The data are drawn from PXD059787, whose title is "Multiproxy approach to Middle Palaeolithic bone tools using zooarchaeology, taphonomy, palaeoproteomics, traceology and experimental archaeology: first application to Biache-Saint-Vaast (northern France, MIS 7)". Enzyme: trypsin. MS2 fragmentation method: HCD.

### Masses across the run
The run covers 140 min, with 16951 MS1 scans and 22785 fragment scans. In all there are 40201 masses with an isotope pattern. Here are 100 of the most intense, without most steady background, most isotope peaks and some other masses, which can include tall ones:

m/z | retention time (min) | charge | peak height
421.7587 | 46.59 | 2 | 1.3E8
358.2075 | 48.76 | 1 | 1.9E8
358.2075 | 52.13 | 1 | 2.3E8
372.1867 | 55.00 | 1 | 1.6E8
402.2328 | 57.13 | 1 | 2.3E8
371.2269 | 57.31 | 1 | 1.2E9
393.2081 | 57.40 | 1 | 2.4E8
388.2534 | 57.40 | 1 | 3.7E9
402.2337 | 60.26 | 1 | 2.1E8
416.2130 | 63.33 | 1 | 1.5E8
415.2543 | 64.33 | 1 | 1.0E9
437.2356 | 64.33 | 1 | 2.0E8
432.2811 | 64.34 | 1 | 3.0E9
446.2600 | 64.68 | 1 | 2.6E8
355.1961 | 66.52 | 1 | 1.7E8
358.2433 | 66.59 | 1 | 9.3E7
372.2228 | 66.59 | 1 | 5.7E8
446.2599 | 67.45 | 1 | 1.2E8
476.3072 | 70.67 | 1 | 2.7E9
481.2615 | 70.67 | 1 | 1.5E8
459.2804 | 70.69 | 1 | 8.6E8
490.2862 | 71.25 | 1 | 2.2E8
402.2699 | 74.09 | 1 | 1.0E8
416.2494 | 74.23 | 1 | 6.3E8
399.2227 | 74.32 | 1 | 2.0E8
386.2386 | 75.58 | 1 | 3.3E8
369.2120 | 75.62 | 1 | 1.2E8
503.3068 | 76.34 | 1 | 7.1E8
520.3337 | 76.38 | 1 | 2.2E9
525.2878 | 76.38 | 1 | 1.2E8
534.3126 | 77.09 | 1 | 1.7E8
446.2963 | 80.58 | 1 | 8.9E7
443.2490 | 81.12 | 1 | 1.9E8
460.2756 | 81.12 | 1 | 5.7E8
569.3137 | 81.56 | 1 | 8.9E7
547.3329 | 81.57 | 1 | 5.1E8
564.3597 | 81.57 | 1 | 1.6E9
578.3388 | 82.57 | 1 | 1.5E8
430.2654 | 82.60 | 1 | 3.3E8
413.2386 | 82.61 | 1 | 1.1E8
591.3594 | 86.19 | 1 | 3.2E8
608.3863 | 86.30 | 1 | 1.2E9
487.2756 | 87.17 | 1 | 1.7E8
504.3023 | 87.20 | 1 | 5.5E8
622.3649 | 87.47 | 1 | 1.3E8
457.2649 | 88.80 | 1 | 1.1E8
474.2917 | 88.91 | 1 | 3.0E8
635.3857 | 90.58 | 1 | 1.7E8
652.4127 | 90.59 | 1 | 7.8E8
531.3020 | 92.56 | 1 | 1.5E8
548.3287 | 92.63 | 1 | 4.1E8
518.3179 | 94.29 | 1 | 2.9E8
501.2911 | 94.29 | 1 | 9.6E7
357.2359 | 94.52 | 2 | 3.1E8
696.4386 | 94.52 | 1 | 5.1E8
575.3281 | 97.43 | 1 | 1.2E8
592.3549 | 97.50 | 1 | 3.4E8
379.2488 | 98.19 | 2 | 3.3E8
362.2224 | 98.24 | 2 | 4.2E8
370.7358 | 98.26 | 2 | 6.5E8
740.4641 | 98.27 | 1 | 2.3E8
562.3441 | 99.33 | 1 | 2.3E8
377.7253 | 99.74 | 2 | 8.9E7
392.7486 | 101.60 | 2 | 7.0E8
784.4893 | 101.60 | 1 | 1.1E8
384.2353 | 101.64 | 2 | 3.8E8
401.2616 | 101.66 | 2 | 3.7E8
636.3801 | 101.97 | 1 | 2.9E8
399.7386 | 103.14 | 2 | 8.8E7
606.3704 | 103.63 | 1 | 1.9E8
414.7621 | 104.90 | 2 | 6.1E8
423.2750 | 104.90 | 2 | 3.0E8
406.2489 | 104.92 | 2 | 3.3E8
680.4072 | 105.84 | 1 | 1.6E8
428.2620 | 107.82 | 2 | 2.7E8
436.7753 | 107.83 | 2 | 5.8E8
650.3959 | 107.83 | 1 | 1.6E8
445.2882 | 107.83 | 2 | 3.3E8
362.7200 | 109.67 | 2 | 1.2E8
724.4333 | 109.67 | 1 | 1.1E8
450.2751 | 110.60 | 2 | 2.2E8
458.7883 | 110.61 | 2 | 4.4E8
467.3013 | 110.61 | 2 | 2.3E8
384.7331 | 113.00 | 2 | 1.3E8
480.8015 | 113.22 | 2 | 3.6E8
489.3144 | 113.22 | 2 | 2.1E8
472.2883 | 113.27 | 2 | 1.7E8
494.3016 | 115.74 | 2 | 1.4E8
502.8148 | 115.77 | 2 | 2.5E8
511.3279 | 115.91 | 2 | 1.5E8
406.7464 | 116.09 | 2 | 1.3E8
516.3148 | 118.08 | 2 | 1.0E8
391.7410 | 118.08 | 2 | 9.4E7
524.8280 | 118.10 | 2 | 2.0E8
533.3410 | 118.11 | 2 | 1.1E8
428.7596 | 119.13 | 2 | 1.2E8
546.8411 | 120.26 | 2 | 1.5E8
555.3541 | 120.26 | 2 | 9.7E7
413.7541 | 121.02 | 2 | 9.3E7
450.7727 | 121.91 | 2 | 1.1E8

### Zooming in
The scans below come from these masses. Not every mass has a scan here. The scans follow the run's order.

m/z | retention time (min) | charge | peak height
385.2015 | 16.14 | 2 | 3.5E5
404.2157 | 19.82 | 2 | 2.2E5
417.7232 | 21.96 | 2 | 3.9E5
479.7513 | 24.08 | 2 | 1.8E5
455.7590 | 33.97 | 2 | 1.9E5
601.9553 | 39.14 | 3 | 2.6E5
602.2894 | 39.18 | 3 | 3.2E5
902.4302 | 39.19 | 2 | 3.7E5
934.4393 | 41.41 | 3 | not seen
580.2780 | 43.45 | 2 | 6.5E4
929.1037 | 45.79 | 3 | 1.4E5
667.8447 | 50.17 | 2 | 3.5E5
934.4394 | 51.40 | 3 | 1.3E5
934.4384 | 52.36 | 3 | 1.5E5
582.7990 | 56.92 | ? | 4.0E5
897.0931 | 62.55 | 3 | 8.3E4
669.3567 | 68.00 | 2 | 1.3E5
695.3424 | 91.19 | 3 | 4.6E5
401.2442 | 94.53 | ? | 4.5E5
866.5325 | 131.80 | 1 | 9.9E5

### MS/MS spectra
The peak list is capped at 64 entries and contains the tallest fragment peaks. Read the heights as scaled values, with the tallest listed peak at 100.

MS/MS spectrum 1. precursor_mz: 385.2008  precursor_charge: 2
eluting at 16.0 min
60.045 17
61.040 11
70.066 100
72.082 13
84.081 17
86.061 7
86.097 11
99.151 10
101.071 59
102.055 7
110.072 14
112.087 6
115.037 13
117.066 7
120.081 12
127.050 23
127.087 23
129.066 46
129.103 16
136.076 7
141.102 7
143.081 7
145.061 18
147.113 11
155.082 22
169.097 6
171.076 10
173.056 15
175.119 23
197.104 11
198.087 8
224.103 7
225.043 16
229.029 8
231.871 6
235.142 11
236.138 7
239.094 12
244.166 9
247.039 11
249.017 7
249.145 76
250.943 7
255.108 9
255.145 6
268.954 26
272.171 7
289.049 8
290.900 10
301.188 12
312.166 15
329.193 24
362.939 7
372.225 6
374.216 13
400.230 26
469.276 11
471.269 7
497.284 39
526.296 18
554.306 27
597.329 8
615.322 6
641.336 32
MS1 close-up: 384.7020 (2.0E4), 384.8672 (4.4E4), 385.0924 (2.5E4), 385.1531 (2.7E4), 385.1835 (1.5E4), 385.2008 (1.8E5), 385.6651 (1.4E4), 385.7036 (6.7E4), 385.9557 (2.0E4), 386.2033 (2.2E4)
Identified fragments: 175.12 = y1, 272.17 = y2, 329.19 = y3, 400.23 = y4, 497.28 = y5, 249.15 = y5^2+, 554.31 = y6, 641.34 = y7, 129.07 = b2, 255.15 = y2-NH3, 312.17 = y3-NH3, 198.09 = b3-H2O, 255.11 = b4-H2O, 101.07 = a2, 117.07 = internal SG-CO, 127.05 = internal SG-H2O, 127.09 = internal GP-CO, 141.10 = internal PA-CO, 145.06 = internal SG, 155.08 = internal GP, 169.10 = internal PA, 60.05 = imm. S, 70.07 = imm. P, 112.09 = imm. R-NH3
Best candidate: GASGPAGPR (confidence 99%)

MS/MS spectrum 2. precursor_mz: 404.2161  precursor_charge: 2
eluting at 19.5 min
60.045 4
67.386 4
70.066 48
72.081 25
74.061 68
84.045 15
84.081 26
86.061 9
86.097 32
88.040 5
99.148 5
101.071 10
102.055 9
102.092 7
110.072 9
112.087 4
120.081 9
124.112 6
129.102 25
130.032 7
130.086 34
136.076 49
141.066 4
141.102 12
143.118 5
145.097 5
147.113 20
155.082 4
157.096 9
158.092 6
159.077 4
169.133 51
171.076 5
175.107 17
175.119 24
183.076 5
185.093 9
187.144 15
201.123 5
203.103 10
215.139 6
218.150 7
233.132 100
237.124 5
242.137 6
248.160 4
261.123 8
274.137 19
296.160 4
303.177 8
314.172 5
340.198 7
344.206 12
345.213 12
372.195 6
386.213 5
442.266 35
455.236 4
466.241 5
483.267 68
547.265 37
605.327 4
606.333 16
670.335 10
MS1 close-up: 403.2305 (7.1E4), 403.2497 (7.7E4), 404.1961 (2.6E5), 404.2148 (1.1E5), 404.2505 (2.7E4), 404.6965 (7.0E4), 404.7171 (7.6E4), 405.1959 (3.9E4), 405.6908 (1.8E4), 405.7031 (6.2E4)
Identified fragments: 147.11 = y1, 248.16 = y2, 345.21 = y3, 442.27 = y4, 605.33 = y5, 203.10 = b2, 129.10 = y1-H2O, 130.09 = y1-NH3, 185.09 = b2-H2O, 74.06 = a1, 175.11 = a2, 296.16 = internal PPT, 70.07 = imm. P, 84.08 = imm. K-NH3, 136.08 = imm. Y
Best candidate: TTYPPTK (confidence 98%)

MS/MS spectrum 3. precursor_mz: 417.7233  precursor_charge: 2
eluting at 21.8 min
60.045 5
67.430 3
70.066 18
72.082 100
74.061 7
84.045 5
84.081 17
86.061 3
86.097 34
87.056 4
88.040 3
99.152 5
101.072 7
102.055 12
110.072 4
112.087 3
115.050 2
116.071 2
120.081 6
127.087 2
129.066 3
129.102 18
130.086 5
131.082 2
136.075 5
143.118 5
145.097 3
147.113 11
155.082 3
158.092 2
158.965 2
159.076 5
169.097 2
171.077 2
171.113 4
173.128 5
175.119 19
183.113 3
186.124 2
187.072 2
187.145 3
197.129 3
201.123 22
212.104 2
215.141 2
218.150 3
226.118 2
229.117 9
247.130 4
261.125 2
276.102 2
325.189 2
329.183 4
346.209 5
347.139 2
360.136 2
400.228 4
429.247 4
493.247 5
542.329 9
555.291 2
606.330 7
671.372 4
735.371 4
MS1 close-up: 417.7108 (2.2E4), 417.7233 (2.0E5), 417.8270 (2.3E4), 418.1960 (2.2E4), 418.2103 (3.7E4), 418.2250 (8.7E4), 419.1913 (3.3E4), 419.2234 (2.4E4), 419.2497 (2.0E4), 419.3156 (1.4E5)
Identified fragments: 147.11 = y1, 218.15 = y2, 346.21 = y3, 493.25 = y4, 247.13 = y4^2+, 606.33 = y5, 735.37 = y6, 229.12 = b2, 129.10 = y1-H2O, 130.09 = y1-NH3, 329.18 = y3-NH3, 429.25 = y4-CH4SO, 542.33 = y5-CH4SO, 671.37 = y6-CH4SO, 201.12 = a2, 261.13 = internal LM(ox), 276.10 = internal M(ox)Q, 347.14 = internal M(ox)QA, 72.08 = imm. V, 84.05 = imm. E-H2O, 84.08 = imm. K-NH3, 86.10 = imm. L/I, 101.07 = imm. Q, 102.06 = imm. E
Best candidate: VELM(ox)QAK (confidence 99%)

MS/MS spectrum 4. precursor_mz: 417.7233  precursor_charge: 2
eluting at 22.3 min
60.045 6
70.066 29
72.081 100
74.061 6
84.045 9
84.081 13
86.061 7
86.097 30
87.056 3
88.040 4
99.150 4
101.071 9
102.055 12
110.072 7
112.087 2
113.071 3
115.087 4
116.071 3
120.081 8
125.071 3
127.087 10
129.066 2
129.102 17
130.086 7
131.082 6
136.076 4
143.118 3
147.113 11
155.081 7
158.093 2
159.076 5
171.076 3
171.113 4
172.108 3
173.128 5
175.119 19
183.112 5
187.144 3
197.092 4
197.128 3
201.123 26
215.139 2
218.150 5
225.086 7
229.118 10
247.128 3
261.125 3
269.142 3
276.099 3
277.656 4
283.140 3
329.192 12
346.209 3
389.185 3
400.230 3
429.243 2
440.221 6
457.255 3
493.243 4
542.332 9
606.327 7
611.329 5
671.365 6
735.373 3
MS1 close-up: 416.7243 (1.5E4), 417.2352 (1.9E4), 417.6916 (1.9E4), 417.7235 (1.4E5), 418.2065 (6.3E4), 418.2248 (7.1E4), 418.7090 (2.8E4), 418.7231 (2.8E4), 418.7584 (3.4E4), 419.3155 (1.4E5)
The same precursor as scan 3. Recurring here: that scan's b2, y1, y2, y3, y4, y4^2+, y5 and y6.
Identified fragments: 147.11 = y1, 218.15 = y2, 346.21 = y3, 493.24 = y4, 247.13 = y4^2+, 606.33 = y5, 735.37 = y6, 229.12 = b2, 129.10 = y1-H2O, 130.09 = y1-NH3, 429.24 = y4-CH4SO, 542.33 = y5-CH4SO, 201.12 = a2, 261.13 = internal LM(ox), 276.10 = internal M(ox)Q, 389.19 = internal LM(ox)Q, 72.08 = imm. V, 84.05 = imm. E-H2O, 84.08 = imm. K-NH3, 86.10 = imm. L/I, 101.07 = imm. Q, 102.06 = imm. E
Best candidate: VELM(ox)QAK (confidence 99%)

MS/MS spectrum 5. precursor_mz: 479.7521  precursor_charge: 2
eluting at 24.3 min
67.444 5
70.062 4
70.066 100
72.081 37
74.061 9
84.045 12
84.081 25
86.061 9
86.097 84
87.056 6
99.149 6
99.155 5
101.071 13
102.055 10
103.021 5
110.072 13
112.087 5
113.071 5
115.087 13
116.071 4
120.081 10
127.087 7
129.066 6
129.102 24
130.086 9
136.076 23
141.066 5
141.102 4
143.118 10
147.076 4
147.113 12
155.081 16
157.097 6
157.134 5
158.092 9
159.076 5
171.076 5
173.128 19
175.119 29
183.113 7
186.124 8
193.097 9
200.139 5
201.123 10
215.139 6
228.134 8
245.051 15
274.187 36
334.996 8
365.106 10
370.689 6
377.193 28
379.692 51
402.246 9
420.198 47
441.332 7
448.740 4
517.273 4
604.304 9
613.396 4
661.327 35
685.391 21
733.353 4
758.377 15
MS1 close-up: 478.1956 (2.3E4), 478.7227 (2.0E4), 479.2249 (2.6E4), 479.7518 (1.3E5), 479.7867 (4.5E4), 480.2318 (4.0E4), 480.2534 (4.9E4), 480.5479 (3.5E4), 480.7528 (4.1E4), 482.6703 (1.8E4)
Identified fragments: 175.12 = y1, 274.19 = y2, 402.25 = y3, 517.27 = y4, 604.30 = y5, 661.33 = y6, 758.38 = y7, 379.69 = y7^2+, 201.12 = b2, 158.09 = y1-NH3, 370.69 = y7-H2O^2+, 183.11 = b2-H2O, 173.13 = a2, 127.09 = internal PG-CO, 155.08 = internal PG, 200.14 = internal QV-CO, 228.13 = internal QV, 70.07 = imm. P, 72.08 = imm. V, 84.05 = imm. Q-NH3, 86.10 = imm. L/I, 101.07 = imm. Q, 112.09 = imm. R-NH3
Best candidate: LSPGSDQVR (confidence 99%)

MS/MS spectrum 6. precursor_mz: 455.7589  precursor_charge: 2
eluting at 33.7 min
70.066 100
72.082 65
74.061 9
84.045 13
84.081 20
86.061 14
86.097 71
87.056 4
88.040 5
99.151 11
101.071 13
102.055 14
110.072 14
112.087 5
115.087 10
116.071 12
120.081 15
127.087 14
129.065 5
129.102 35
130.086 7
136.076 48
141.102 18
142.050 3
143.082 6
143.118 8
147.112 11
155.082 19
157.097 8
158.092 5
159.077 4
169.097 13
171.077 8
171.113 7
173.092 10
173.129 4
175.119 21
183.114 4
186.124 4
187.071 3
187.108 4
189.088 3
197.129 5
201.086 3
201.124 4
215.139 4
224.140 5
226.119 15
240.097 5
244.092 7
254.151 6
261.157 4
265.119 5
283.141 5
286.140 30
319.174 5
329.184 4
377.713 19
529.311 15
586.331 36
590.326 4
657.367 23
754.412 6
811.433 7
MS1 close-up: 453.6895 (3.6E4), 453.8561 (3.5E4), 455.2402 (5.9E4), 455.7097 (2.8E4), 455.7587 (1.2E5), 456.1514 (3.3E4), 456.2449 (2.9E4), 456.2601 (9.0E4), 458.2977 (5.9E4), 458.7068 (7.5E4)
Identified fragments: 175.12 = y1, 319.17 = y3, 529.31 = y5, 586.33 = y6, 657.37 = y7, 329.18 = y7^2+, 754.41 = y8, 377.71 = y8^2+, 811.43 = y9, 157.10 = b2, 254.15 = b3, 158.09 = y1-NH3, 129.10 = a2, 101.07 = internal AG-CO, 127.09 = internal GP-CO, 129.07 = internal AG, 141.10 = internal PA-CO, 143.12 = internal IG-CO, 155.08 = internal GP, 169.10 = internal PA, 171.11 = internal IG, 226.12 = internal GPA, 283.14 = internal GPAG, 70.07 = imm. P, 72.08 = imm. V, 86.10 = imm. L/I, 112.09 = imm. R-NH3
Best candidate: VGPAGPIGSR (confidence 99%)

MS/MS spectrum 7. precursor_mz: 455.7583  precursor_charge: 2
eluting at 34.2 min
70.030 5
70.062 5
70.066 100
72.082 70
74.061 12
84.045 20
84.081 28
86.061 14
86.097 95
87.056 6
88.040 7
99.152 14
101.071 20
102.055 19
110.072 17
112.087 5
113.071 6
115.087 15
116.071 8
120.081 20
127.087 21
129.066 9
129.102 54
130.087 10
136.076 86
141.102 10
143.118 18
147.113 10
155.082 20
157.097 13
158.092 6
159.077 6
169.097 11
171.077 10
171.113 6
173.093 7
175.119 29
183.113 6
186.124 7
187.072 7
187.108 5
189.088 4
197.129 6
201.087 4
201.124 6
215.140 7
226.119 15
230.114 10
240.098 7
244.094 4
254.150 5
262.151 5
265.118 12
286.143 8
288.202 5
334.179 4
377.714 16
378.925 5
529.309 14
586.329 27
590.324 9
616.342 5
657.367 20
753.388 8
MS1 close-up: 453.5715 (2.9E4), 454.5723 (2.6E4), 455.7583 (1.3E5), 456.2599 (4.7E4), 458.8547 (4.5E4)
The same precursor as scan 6. Shared peaks include that scan's b2, b3, y1, y5, y6, y7 and y8^2+.
Identified fragments: 175.12 = y1, 262.15 = y2, 529.31 = y5, 586.33 = y6, 657.37 = y7, 377.71 = y8^2+, 157.10 = b2, 254.15 = b3, 158.09 = y1-NH3, 129.10 = a2, 101.07 = internal AG-CO, 127.09 = internal GP-CO, 129.07 = internal AG, 141.10 = internal PA-CO, 143.12 = internal IG-CO, 155.08 = internal GP, 169.10 = internal PA, 171.11 = internal IG, 226.12 = internal GPA, 70.07 = imm. P, 72.08 = imm. V, 86.10 = imm. L/I, 112.09 = imm. R-NH3
Best candidate: VGPAGPIGSR (confidence 99%)

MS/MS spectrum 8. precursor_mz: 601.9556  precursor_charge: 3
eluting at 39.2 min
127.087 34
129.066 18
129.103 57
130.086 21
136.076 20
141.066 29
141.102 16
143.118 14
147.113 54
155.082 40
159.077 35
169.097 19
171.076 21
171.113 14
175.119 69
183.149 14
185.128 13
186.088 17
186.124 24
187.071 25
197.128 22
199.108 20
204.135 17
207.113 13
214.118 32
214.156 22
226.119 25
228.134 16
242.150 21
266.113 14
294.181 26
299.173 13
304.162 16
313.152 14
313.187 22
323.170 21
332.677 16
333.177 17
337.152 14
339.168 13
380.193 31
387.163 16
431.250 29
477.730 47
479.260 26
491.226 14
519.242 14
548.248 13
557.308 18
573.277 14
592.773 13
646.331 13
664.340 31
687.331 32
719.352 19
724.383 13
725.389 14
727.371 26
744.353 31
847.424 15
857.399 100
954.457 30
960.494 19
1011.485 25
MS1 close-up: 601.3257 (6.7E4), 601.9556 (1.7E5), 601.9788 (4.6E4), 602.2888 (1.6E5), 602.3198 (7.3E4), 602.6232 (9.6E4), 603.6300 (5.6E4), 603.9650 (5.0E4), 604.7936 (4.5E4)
Identified fragments: 147.11 = y1, 204.14 = y2, 333.18 = y3, 519.24 = y5, 857.40 = y9, 954.46 = y10, 477.73 = y10^2+, 1011.49 = y11, 187.07 = b2, 129.10 = y1-H2O, 130.09 = y1-NH3, 186.12 = y2-H2O, 266.11 = b3-H2O, 159.08 = a2, 226.12 = internal PGA, 228.13 = internal GAV, 339.17 = internal PGPS, 380.19 = internal QPGP
Best candidate: GEPGAVGQPGPPGPSGEEGK (confidence 90%)

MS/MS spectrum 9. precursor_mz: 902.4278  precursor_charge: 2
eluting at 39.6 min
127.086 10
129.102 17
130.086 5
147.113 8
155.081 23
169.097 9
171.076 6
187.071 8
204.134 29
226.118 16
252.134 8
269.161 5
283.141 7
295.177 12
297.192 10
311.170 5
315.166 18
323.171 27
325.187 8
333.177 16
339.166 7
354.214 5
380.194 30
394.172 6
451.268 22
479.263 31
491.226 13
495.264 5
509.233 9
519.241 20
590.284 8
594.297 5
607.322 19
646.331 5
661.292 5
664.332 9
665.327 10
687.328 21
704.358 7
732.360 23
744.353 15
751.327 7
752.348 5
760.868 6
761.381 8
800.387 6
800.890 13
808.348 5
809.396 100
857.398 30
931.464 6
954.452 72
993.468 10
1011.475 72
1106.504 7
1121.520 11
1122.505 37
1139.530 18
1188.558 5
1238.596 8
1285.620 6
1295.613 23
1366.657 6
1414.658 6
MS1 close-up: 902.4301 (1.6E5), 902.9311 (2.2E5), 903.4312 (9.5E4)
Identified fragments: 147.11 = y1, 204.13 = y2, 333.18 = y3, 519.24 = y5, 857.40 = y9, 954.45 = y10, 1011.48 = y11, 1139.53 = y12, 732.36 = y16^2+, 760.87 = y17^2+, 809.40 = y18^2+, 187.07 = b2, 665.33 = b8, 1285.62 = b15, 129.10 = y1-H2O, 130.09 = y1-NH3, 315.17 = y3-H2O, 993.47 = y11-H2O, 1121.52 = y12-H2O, 1122.51 = y12-NH3, 800.39 = y18-H2O^2+, 800.89 = y18-NH3^2+, 394.17 = b5-H2O, 127.09 = internal PG-CO, 155.08 = internal PG, 226.12 = internal PQ, 252.13 = internal GPP, 283.14 = internal GPQ, 325.19 = internal PGAV, 339.17 = internal PGPS, 380.19 = internal PQGP, 479.26 = internal PGAVGP
Best candidate: GEPGAVGPQGPPGPSGEEGK (confidence 40%); alternatively GEPGAVGQPGPPGPSGEEGK (confidence 35%); alternatively something else (confidence 25%)

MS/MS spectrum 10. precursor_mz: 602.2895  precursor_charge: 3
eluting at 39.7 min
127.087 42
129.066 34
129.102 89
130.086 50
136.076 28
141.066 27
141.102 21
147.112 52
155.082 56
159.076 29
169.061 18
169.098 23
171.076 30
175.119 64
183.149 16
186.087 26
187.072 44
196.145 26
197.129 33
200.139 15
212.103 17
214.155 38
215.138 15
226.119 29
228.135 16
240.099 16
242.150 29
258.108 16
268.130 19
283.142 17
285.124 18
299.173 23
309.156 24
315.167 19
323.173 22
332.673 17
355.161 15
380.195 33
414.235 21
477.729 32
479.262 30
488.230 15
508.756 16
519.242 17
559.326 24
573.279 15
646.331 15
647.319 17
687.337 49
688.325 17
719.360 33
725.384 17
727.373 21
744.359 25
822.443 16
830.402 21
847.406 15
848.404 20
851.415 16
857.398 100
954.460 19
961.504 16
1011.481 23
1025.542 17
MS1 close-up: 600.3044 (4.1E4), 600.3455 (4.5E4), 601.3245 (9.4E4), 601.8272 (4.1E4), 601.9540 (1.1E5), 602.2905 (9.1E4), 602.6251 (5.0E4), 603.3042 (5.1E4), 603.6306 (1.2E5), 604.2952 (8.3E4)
Identified fragments: 147.11 = y1, 519.24 = y5, 857.40 = y9, 954.46 = y10, 477.73 = y10^2+, 1011.48 = y11, 647.32 = y14^2+, 187.07 = b2, 129.10 = y1-H2O, 130.09 = y1-NH3, 315.17 = y3-H2O, 688.33 = y15-NH3^2+, 169.06 = b2-H2O, 159.08 = a2, 226.12 = internal PGA, 228.14 = internal GAV, 283.14 = internal GQP, 309.16 = internal GPPG, 355.16 = internal EPGA, 380.20 = internal QPGP
Best candidate: GEPGAVGQPGPPGPSGEEGK as its M+1 isotope (confidence 90%)

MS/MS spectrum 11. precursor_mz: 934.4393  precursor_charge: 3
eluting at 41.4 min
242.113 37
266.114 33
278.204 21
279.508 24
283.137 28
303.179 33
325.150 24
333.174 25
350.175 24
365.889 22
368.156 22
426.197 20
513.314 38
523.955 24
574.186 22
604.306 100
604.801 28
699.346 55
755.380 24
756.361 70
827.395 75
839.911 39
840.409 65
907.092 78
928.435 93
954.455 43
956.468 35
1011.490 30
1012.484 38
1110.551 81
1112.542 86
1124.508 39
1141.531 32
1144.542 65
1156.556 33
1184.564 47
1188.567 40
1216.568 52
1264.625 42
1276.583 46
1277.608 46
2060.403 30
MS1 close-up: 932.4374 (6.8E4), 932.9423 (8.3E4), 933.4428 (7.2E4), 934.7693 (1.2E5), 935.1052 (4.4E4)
Identified fragments: 303.18 = y3, 699.35 = y7, 350.18 = y7^2+, 756.36 = y8, 827.40 = y9, 1110.55 = y12, 604.31 = y13^2+, 1264.63 = y14, 839.91 = y18^2+, 1144.54 = y24^2+, 1216.57 = y26^2+, 283.14 = b3, 1277.61 = b14, 1112.54 = y24-CH4SO^2+, 1184.56 = y26-CH4SO^2+, 266.11 = b3-NH3, 1276.58 = b28-H2O^2+, 928.44 = parent-H2O^3+, 242.11 = internal GPS, 325.15 = internal GPP(ox)G, 840.41 = y18^2+ isotope
Best candidate: QGPSGSP(ox)GERGPPGP(ox)M(ox)GPP(ox)GLAGPP(ox)GEAGR (confidence 20%); alternatively QGPSGSP(ox)GERGPP(ox)GPM(ox)GPP(ox)GLAGP(ox)PGEAGR (confidence 10%); alternatively QGPSGSP(ox)GERGPP(ox)GP(ox)MGPP(ox)GLAGP(ox)PGEAGR (confidence 5%); alternatively something else (confidence 65%)

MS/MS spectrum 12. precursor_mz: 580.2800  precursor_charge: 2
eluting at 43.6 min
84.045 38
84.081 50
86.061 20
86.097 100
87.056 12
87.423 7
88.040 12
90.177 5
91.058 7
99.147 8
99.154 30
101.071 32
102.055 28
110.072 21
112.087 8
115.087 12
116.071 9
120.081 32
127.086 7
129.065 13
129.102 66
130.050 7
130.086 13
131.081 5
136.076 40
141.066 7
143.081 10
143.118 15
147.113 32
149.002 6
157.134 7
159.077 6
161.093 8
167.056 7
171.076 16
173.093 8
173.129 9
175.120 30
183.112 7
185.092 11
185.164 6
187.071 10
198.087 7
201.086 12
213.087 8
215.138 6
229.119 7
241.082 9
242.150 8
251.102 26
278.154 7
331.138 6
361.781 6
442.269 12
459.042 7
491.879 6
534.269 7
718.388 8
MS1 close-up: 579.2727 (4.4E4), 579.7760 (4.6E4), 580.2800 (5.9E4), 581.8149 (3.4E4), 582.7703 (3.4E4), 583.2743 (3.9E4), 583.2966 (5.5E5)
Identified fragments: -
Best candidate: not identified

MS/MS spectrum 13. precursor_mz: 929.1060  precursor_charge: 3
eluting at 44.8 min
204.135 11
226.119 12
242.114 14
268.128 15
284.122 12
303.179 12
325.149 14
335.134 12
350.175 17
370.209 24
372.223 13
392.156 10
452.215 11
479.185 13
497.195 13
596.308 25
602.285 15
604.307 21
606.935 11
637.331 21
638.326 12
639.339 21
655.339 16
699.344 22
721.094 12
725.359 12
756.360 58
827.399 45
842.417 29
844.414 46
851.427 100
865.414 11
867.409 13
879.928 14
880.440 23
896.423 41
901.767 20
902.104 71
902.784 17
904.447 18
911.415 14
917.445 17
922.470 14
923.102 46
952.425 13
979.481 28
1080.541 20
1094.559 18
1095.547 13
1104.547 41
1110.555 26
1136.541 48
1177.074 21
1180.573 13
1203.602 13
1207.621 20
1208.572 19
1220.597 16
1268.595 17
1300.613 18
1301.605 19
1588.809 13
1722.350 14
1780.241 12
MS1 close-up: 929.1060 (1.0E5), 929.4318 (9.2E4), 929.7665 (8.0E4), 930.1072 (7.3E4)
Identified fragments: 303.18 = y3, 602.29 = y6, 699.34 = y7, 350.18 = y7^2+, 756.36 = y8, 827.40 = y9, 1110.56 = y12, 1207.62 = y13, 604.31 = y13^2+, 1136.54 = y24^2+, 1208.57 = y26^2+, 1300.61 = y28^2+, 867.41 = y28^3+, 922.47 = y10-H2O, 497.20 = b6-NH3, 952.43 = b10-NH3, 1268.60 = b28-H2O^2+, 923.10 = parent-H2O^3+, 226.12 = internal AGP, 242.11 = internal GPS, 268.13 = internal GPP(ox), 325.15 = internal GPP(ox)G
Best candidate: QGPSGSP(ox)GERGPP(ox)GPMGPP(ox)GLAGPP(ox)GEAGR (confidence 25%); alternatively something else (confidence 75%)

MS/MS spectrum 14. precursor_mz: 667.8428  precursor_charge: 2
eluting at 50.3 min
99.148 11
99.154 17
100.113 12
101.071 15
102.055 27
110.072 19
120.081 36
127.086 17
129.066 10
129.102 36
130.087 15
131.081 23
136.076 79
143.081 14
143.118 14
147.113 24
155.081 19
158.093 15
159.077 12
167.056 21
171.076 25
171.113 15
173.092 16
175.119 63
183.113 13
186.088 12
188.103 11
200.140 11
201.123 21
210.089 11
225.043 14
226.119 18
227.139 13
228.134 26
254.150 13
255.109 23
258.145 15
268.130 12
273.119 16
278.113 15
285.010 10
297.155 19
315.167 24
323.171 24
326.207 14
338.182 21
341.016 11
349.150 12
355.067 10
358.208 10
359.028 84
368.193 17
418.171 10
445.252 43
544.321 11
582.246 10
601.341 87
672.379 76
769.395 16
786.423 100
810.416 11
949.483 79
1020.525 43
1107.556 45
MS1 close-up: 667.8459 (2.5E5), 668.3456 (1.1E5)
Identified fragments: 175.12 = y1, 445.25 = y4, 544.32 = y5, 601.34 = y6, 672.38 = y7, 786.42 = y8, 949.48 = y9, 1020.53 = y10, 1107.56 = y11, 228.13 = b3, 315.17 = b4, 158.09 = y1-NH3, 769.40 = y8-NH3, 297.16 = b4-H2O, 368.19 = b5-H2O, 200.14 = a3, 101.07 = internal AG-CO, 129.07 = internal AG, 131.08 = internal SA-CO, 143.12 = internal GI-CO, 159.08 = internal SA, 171.11 = internal GI, 183.11 = internal IS-H2O, 186.09 = internal NA, 201.12 = internal IS, 258.15 = internal GIS, 278.11 = internal YN, 349.15 = internal AYN, 136.08 = imm. Y
Best candidate: GGISAYNAGVGNVR (confidence 99%)

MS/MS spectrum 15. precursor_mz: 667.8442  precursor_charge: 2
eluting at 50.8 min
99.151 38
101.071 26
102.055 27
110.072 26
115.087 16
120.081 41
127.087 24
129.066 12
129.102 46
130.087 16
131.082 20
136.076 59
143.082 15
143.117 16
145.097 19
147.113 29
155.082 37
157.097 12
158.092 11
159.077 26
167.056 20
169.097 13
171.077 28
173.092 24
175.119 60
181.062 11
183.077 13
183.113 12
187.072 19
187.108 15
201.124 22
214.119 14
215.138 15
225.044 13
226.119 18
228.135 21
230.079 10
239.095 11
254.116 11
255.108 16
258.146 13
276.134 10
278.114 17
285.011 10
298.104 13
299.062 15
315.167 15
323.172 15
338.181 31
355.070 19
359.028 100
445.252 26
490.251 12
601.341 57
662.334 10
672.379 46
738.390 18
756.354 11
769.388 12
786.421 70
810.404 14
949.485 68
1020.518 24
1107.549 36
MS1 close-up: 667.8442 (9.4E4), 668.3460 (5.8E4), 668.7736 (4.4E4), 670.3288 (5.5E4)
The same precursor as scan 14. Shared peaks include scan 14's y1, y4, y6, y7, y8, y9, y10 and y11.
Identified fragments: 175.12 = y1, 445.25 = y4, 601.34 = y6, 672.38 = y7, 786.42 = y8, 949.49 = y9, 1020.52 = y10, 1107.55 = y11, 228.14 = b3, 315.17 = b4, 158.09 = y1-NH3, 769.39 = y8-NH3, 214.12 = internal GVG, 258.15 = internal GIS, 136.08 = imm. Y
Best candidate: GGISAYNAGVGNVR (confidence 99%)

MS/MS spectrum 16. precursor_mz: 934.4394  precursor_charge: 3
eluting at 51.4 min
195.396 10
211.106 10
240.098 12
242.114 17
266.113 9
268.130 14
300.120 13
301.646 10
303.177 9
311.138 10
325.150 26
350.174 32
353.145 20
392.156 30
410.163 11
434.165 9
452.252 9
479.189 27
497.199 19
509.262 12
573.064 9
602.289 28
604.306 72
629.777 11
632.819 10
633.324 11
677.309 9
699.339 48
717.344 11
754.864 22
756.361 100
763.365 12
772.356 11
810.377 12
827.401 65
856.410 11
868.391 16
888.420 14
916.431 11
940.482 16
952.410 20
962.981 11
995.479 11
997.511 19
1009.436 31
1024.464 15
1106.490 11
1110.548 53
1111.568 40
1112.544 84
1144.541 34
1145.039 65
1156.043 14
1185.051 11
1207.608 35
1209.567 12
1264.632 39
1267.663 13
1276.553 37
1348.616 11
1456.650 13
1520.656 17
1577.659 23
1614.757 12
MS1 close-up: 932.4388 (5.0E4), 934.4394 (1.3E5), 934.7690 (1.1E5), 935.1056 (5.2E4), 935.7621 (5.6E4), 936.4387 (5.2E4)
Identified fragments: 303.18 = y3, 602.29 = y6, 301.65 = y6^2+, 699.34 = y7, 350.17 = y7^2+, 756.36 = y8, 827.40 = y9, 940.48 = y10, 997.51 = y11, 1110.55 = y12, 1207.61 = y13, 604.31 = y13^2+, 1264.63 = y14, 632.82 = y14^2+, 754.86 = y16^2+, 888.42 = y19^2+, 1144.54 = y24^2+, 810.38 = y9-NH3, 1112.54 = y24-CH4SO^2+, 266.11 = b3-NH3, 353.15 = b4-NH3, 410.16 = b5-NH3, 497.20 = b6-NH3, 952.41 = b10-NH3, 1009.44 = b11-NH3, 1106.49 = b12-NH3, 1276.55 = b14-NH3, 1520.66 = b16-NH3, 1577.66 = b17-NH3, 211.11 = internal PP(ox), 242.11 = internal GPS, 268.13 = internal GPP(ox), 300.12 = internal P(ox)GE, 325.15 = internal GPP(ox)G, 452.25 = internal PP(ox)GLA, 633.32 = y14^2+ isotope, 1145.04 = y24^2+ isotope
Best candidate: QGPSGSP(ox)GERGPP(ox)GPM(ox)GPP(ox)GLAGPP(ox)GEAGR (confidence 35%); alternatively something else (confidence 65%)

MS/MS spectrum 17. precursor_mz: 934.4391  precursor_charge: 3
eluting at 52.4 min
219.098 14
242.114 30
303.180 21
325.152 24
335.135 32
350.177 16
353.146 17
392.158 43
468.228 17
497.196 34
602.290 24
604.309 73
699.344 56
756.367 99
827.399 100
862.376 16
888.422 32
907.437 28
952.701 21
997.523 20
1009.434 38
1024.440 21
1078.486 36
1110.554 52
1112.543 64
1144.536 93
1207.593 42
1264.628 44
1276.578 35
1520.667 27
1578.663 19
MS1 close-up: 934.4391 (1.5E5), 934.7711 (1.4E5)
Identified fragments: 303.18 = y3, 602.29 = y6, 699.34 = y7, 350.18 = y7^2+, 756.37 = y8, 827.40 = y9, 997.52 = y11, 1110.55 = y12, 1207.59 = y13, 604.31 = y13^2+, 1264.63 = y14, 888.42 = y19^2+, 1144.54 = y24^2+, 353.15 = b4-NH3, 497.20 = b6-NH3, 1009.43 = b11-NH3, 1520.67 = b16-NH3, 1276.58 = b28-H2O^2+, 242.11 = internal GPS, 325.15 = internal GPP(ox)G
Best candidate: QGPSGSP(ox)GERGP(ox)P(ox)GPMGPP(ox)GLAGPP(ox)GEAGR (confidence 20%); alternatively QGPSGSP(ox)GERGPP(ox)GPM(ox)GPP(ox)GLAGPP(ox)GEAGR (confidence 15%); alternatively something else (confidence 65%)

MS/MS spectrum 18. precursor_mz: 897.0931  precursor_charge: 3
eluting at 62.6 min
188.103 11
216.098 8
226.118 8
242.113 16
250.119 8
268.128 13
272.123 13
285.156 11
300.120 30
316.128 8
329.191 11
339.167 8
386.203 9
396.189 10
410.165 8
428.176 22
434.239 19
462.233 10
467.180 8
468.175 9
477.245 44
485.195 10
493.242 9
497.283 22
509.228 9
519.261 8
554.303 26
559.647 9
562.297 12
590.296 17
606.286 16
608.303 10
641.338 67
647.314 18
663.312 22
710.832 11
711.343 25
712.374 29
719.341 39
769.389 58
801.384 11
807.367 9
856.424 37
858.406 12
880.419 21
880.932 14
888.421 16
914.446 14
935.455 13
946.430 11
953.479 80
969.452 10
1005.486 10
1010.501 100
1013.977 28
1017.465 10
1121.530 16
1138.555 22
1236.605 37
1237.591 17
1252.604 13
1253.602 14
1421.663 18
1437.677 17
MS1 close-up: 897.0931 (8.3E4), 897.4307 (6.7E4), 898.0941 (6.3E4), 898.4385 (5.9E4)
Relative to scan 1, this peptide measures about 1919.87 Da heavier. Shared peaks include that scan's y3, y5, y6 and y7.
Identified fragments: 329.19 = y3, 497.28 = y5, 554.30 = y6, 641.34 = y7, 712.37 = y8, 769.39 = y9, 856.42 = y10, 953.48 = y11, 477.25 = y11^2+, 1010.50 = y12, 1138.56 = y13, 1437.68 = y16, 719.34 = y16^2+, 888.42 = y20^2+, 462.23 = b5, 590.30 = b6, 647.31 = b7, 914.45 = b10, 1252.60 = b14, 935.46 = y11-H2O, 1121.53 = y13-NH3, 710.83 = y16-NH3^2+, 434.24 = a5, 562.30 = a6, 216.10 = internal SGA, 226.12 = internal GPA, 242.11 = internal P(ox)GA, 268.13 = internal GPP(ox), 300.12 = internal P(ox)GE, 339.17 = internal PP(ox)GA, 386.20 = internal SGLQ, 396.19 = internal QGPP(ox), 428.18 = internal P(ox)GEQ, 485.20 = internal P(ox)GEQG, 1253.60 = b14 isotope
Best candidate: GFSGLQGPP(ox)GPP(ox)GAP(ox)GEQGPSGASGPAGPR (confidence 65%); alternatively something else (confidence 35%)

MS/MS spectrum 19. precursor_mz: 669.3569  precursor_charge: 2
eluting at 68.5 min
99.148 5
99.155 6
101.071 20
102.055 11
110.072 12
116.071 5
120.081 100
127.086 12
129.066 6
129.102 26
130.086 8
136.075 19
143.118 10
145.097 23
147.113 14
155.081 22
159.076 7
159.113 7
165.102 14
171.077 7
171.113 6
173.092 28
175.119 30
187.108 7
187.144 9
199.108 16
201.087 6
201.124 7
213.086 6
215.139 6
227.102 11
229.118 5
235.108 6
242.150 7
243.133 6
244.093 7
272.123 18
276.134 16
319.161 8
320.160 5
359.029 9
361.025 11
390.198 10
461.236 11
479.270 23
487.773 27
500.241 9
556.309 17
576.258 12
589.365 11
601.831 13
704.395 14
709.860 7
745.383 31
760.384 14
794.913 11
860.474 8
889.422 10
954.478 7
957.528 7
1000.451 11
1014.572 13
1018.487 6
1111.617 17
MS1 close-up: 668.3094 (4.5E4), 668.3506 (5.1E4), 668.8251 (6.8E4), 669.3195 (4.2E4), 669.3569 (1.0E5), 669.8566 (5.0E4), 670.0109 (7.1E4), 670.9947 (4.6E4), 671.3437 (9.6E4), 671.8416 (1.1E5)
Identified fragments: 175.12 = y1, 589.37 = y5, 704.40 = y6, 860.47 = y8, 957.53 = y9, 479.27 = y9^2+, 1014.57 = y10, 1111.62 = y11, 556.31 = y11^2+, 227.10 = b2, 199.11 = a2, 102.06 = imm. E
Best candidate: PEPGPGVDLSTLR (confidence 99%)

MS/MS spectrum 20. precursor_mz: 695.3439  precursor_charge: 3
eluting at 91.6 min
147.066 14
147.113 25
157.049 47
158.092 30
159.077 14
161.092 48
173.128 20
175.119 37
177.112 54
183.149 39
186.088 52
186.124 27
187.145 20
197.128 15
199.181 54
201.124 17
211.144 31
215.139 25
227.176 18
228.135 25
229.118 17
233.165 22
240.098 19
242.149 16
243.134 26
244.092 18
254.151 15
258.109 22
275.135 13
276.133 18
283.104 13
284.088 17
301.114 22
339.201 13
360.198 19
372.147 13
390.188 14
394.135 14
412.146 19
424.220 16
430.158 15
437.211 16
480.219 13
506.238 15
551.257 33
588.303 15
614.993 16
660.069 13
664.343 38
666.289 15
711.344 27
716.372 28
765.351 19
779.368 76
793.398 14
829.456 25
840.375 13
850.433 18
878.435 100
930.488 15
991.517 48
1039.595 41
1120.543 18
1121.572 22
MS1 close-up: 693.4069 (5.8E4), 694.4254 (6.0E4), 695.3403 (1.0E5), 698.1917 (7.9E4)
Identified fragments: 175.12 = y1, 229.12 = b2, 480.22 = b5, 666.29 = b7, 779.37 = b8, 390.19 = b8^2+, 158.09 = y1-NH3, 793.40 = y14-H2O^2+, 201.12 = a2
Best candidate: LDGHGGELM(ox)NRATRNNVGR as its M+1 isotope (confidence 45%); alternatively something else (confidence 55%)

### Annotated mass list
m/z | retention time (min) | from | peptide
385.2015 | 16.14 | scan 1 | GASGPAGPR
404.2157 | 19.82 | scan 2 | TTYPPTK
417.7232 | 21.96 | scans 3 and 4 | VELM(ox)QAK
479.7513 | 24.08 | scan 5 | LSPGSDQVR
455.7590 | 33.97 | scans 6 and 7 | VGPAGPIGSR
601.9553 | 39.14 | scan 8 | GEPGAVGQPGPPGPSGEEGK
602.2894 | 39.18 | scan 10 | GEPGAVGQPGPPGPSGEEGK as its M+1 isotope
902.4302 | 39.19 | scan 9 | GEPGAVGPQGPPGPSGEEGK (only a guess)
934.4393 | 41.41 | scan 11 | QGPSGSP(ox)GERGPPGP(ox)M(ox)GPP(ox)GLAGPP(ox)GEAGR (only a guess)
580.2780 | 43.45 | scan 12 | no label
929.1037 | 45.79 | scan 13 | QGPSGSP(ox)GERGPP(ox)GPMGPP(ox)GLAGPP(ox)GEAGR (only a guess)
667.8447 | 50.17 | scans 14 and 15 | GGISAYNAGVGNVR
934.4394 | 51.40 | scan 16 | QGPSGSP(ox)GERGPP(ox)GPM(ox)GPP(ox)GLAGPP(ox)GEAGR (only a guess)
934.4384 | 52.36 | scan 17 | QGPSGSP(ox)GERGP(ox)P(ox)GPMGPP(ox)GLAGPP(ox)GEAGR (only a guess)
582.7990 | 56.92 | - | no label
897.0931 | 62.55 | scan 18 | GFSGLQGPP(ox)GPP(ox)GAP(ox)GEQGPSGASGPAGPR (uncertain)
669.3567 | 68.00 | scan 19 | PEPGPGVDLSTLR
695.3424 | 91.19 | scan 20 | LDGHGGELM(ox)NRATRNNVGR as its M+1 isotope (only a guess)
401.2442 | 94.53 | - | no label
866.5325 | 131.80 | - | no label